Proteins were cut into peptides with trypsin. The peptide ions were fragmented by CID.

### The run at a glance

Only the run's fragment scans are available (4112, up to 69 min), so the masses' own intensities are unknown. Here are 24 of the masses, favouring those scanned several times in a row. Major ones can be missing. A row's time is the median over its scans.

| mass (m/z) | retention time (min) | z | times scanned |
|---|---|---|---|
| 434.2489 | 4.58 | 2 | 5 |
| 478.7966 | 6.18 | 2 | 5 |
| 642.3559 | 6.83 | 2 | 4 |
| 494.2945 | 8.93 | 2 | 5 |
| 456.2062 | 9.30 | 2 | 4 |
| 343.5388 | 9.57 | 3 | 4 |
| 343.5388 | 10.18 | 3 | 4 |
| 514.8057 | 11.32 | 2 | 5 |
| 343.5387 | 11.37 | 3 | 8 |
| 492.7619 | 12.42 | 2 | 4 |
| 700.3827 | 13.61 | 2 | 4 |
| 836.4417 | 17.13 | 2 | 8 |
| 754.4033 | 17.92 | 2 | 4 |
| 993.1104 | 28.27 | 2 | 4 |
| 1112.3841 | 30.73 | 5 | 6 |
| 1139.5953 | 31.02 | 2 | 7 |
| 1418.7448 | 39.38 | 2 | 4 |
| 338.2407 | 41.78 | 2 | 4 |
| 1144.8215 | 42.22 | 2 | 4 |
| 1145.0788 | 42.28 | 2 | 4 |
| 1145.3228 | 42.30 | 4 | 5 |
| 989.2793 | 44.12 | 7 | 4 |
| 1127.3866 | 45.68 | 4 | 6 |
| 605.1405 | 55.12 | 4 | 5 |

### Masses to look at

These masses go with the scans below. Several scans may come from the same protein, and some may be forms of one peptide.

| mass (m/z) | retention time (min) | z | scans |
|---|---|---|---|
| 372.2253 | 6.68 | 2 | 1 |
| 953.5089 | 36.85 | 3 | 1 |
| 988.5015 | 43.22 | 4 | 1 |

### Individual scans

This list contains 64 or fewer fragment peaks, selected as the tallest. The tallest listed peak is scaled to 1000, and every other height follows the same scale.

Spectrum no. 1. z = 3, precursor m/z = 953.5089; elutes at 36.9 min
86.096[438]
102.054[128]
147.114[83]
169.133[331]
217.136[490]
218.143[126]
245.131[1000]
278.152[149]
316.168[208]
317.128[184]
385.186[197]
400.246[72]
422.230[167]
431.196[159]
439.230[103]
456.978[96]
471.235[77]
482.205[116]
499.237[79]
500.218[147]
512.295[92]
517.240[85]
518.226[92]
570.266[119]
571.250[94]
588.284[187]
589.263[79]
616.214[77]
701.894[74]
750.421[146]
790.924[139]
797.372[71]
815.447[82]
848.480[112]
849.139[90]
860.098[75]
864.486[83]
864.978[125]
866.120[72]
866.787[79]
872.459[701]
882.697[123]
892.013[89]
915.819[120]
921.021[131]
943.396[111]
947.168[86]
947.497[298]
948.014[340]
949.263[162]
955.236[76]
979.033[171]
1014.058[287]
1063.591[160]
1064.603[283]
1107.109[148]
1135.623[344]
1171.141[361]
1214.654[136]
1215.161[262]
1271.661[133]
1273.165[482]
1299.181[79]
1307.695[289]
Annotation:
* 147.114 = y1 +K
* 278.152 = y2 +M
* 750.421 = y14^2
* 864.486 = y16^2 +VE
* 921.021 = y17^2 +L
* 1014.058 = y19^2 +AD
* 1063.591 = y20^2 +V
* 1107.109 = y21^2 +S
* 1135.623 = y22^2 +G
* 1171.141 = y23^2 +A
* 1214.654 = y24^2 +S
* 1307.695 = y26^2 +AN(deam)
* 245.131 = b2 +LM
* 316.168 = b3 +A
* 431.196 = b4 +N(deam)
* 518.226 = b5 +S
* 589.263 = b6 +A
* 1299.181 = y26-NH3^2
* 500.218 = b5-H2O
* 571.250 = b6-H2O
* 217.136 = a2
* 947.497 = p-H2O^3
* 86.096 = Imm-L/I
* 102.054 = Imm-E
* 1215.161 = y24^2 13C
Ranked matches: {"LMAN(deam)SAGSVADLVEVGIRVEGLADVIMK": "60%", "LMANSAGSVADLVEVGIRVEGLADVIMK with an M+1 precursor": "30%"}

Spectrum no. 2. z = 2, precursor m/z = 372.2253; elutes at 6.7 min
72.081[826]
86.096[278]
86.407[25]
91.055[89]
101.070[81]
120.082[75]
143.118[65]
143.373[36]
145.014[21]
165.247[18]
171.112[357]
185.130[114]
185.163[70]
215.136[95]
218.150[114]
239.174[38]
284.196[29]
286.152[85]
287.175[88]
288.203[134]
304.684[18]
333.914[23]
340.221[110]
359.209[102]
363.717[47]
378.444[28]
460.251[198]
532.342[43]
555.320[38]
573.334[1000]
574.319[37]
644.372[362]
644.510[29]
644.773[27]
Annotation:
* 460.251 = y4
* 573.334 = y5 +L
* 644.372 = y6 +A
* 171.112 = b2 +VA
* 284.196 = b3 +L
* 555.320 = y5-H2O
* 143.118 = a2
* 72.081 = Imm-V
* 86.096 = Imm-L/I
Ranked matches: {"VALTSPR": "95%"}

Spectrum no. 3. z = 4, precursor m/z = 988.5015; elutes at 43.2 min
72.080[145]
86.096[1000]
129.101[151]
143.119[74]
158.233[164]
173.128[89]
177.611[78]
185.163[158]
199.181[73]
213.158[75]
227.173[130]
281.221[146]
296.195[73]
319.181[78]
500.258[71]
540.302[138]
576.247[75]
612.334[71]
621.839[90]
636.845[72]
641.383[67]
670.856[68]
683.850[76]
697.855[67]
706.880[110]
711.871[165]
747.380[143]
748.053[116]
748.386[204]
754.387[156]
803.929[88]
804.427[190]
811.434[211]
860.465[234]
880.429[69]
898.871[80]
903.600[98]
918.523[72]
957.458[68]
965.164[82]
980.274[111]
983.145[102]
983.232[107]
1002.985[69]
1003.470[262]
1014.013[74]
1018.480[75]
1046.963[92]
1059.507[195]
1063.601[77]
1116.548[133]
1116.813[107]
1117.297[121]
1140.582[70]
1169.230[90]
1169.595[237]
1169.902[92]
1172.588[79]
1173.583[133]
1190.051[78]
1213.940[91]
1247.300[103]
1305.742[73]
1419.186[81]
Annotation:
* 1059.507 = y18^2
* 1172.588 = y20^2 +LL
* 213.158 = b2 +VL
* 641.383 = b6
* 711.871 = b13^2
* 747.380 = b14^2 +A
* 803.929 = b15^2 +L
* 860.465 = b16^2 +L
* 185.163 = a2
* 72.080 = Imm-V
* 86.096 = Imm-L/I
* 804.427 = b15^2 13C
Ranked matches: {"VLVETVHPSMLTDALLLLSC(cam)LSQLAHDDGKPMFIW with an M+1 precursor": "45%", "VLVETVHPSMLTDALLLLSC(cam)LSQ(deam)LAHDDGKPMFIW": "10%"}
Protein: Spermatogenesis and centriole associated 1 (SPATC1, A0A9L0TIY4), if the peptide is right

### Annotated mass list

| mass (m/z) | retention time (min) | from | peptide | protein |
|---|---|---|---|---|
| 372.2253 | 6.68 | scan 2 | VALTSPR | - |
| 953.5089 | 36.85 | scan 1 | LMAN(deam)SAGSVADLVEVGIRVEGLADVIMK (uncertain) | - |
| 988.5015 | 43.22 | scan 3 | VLVETVHPSMLTDALLLLSC(cam)LSQLAHDDGKPMFIW with an M+1 precursor (only a guess) | SPATC1, if the peptide is right |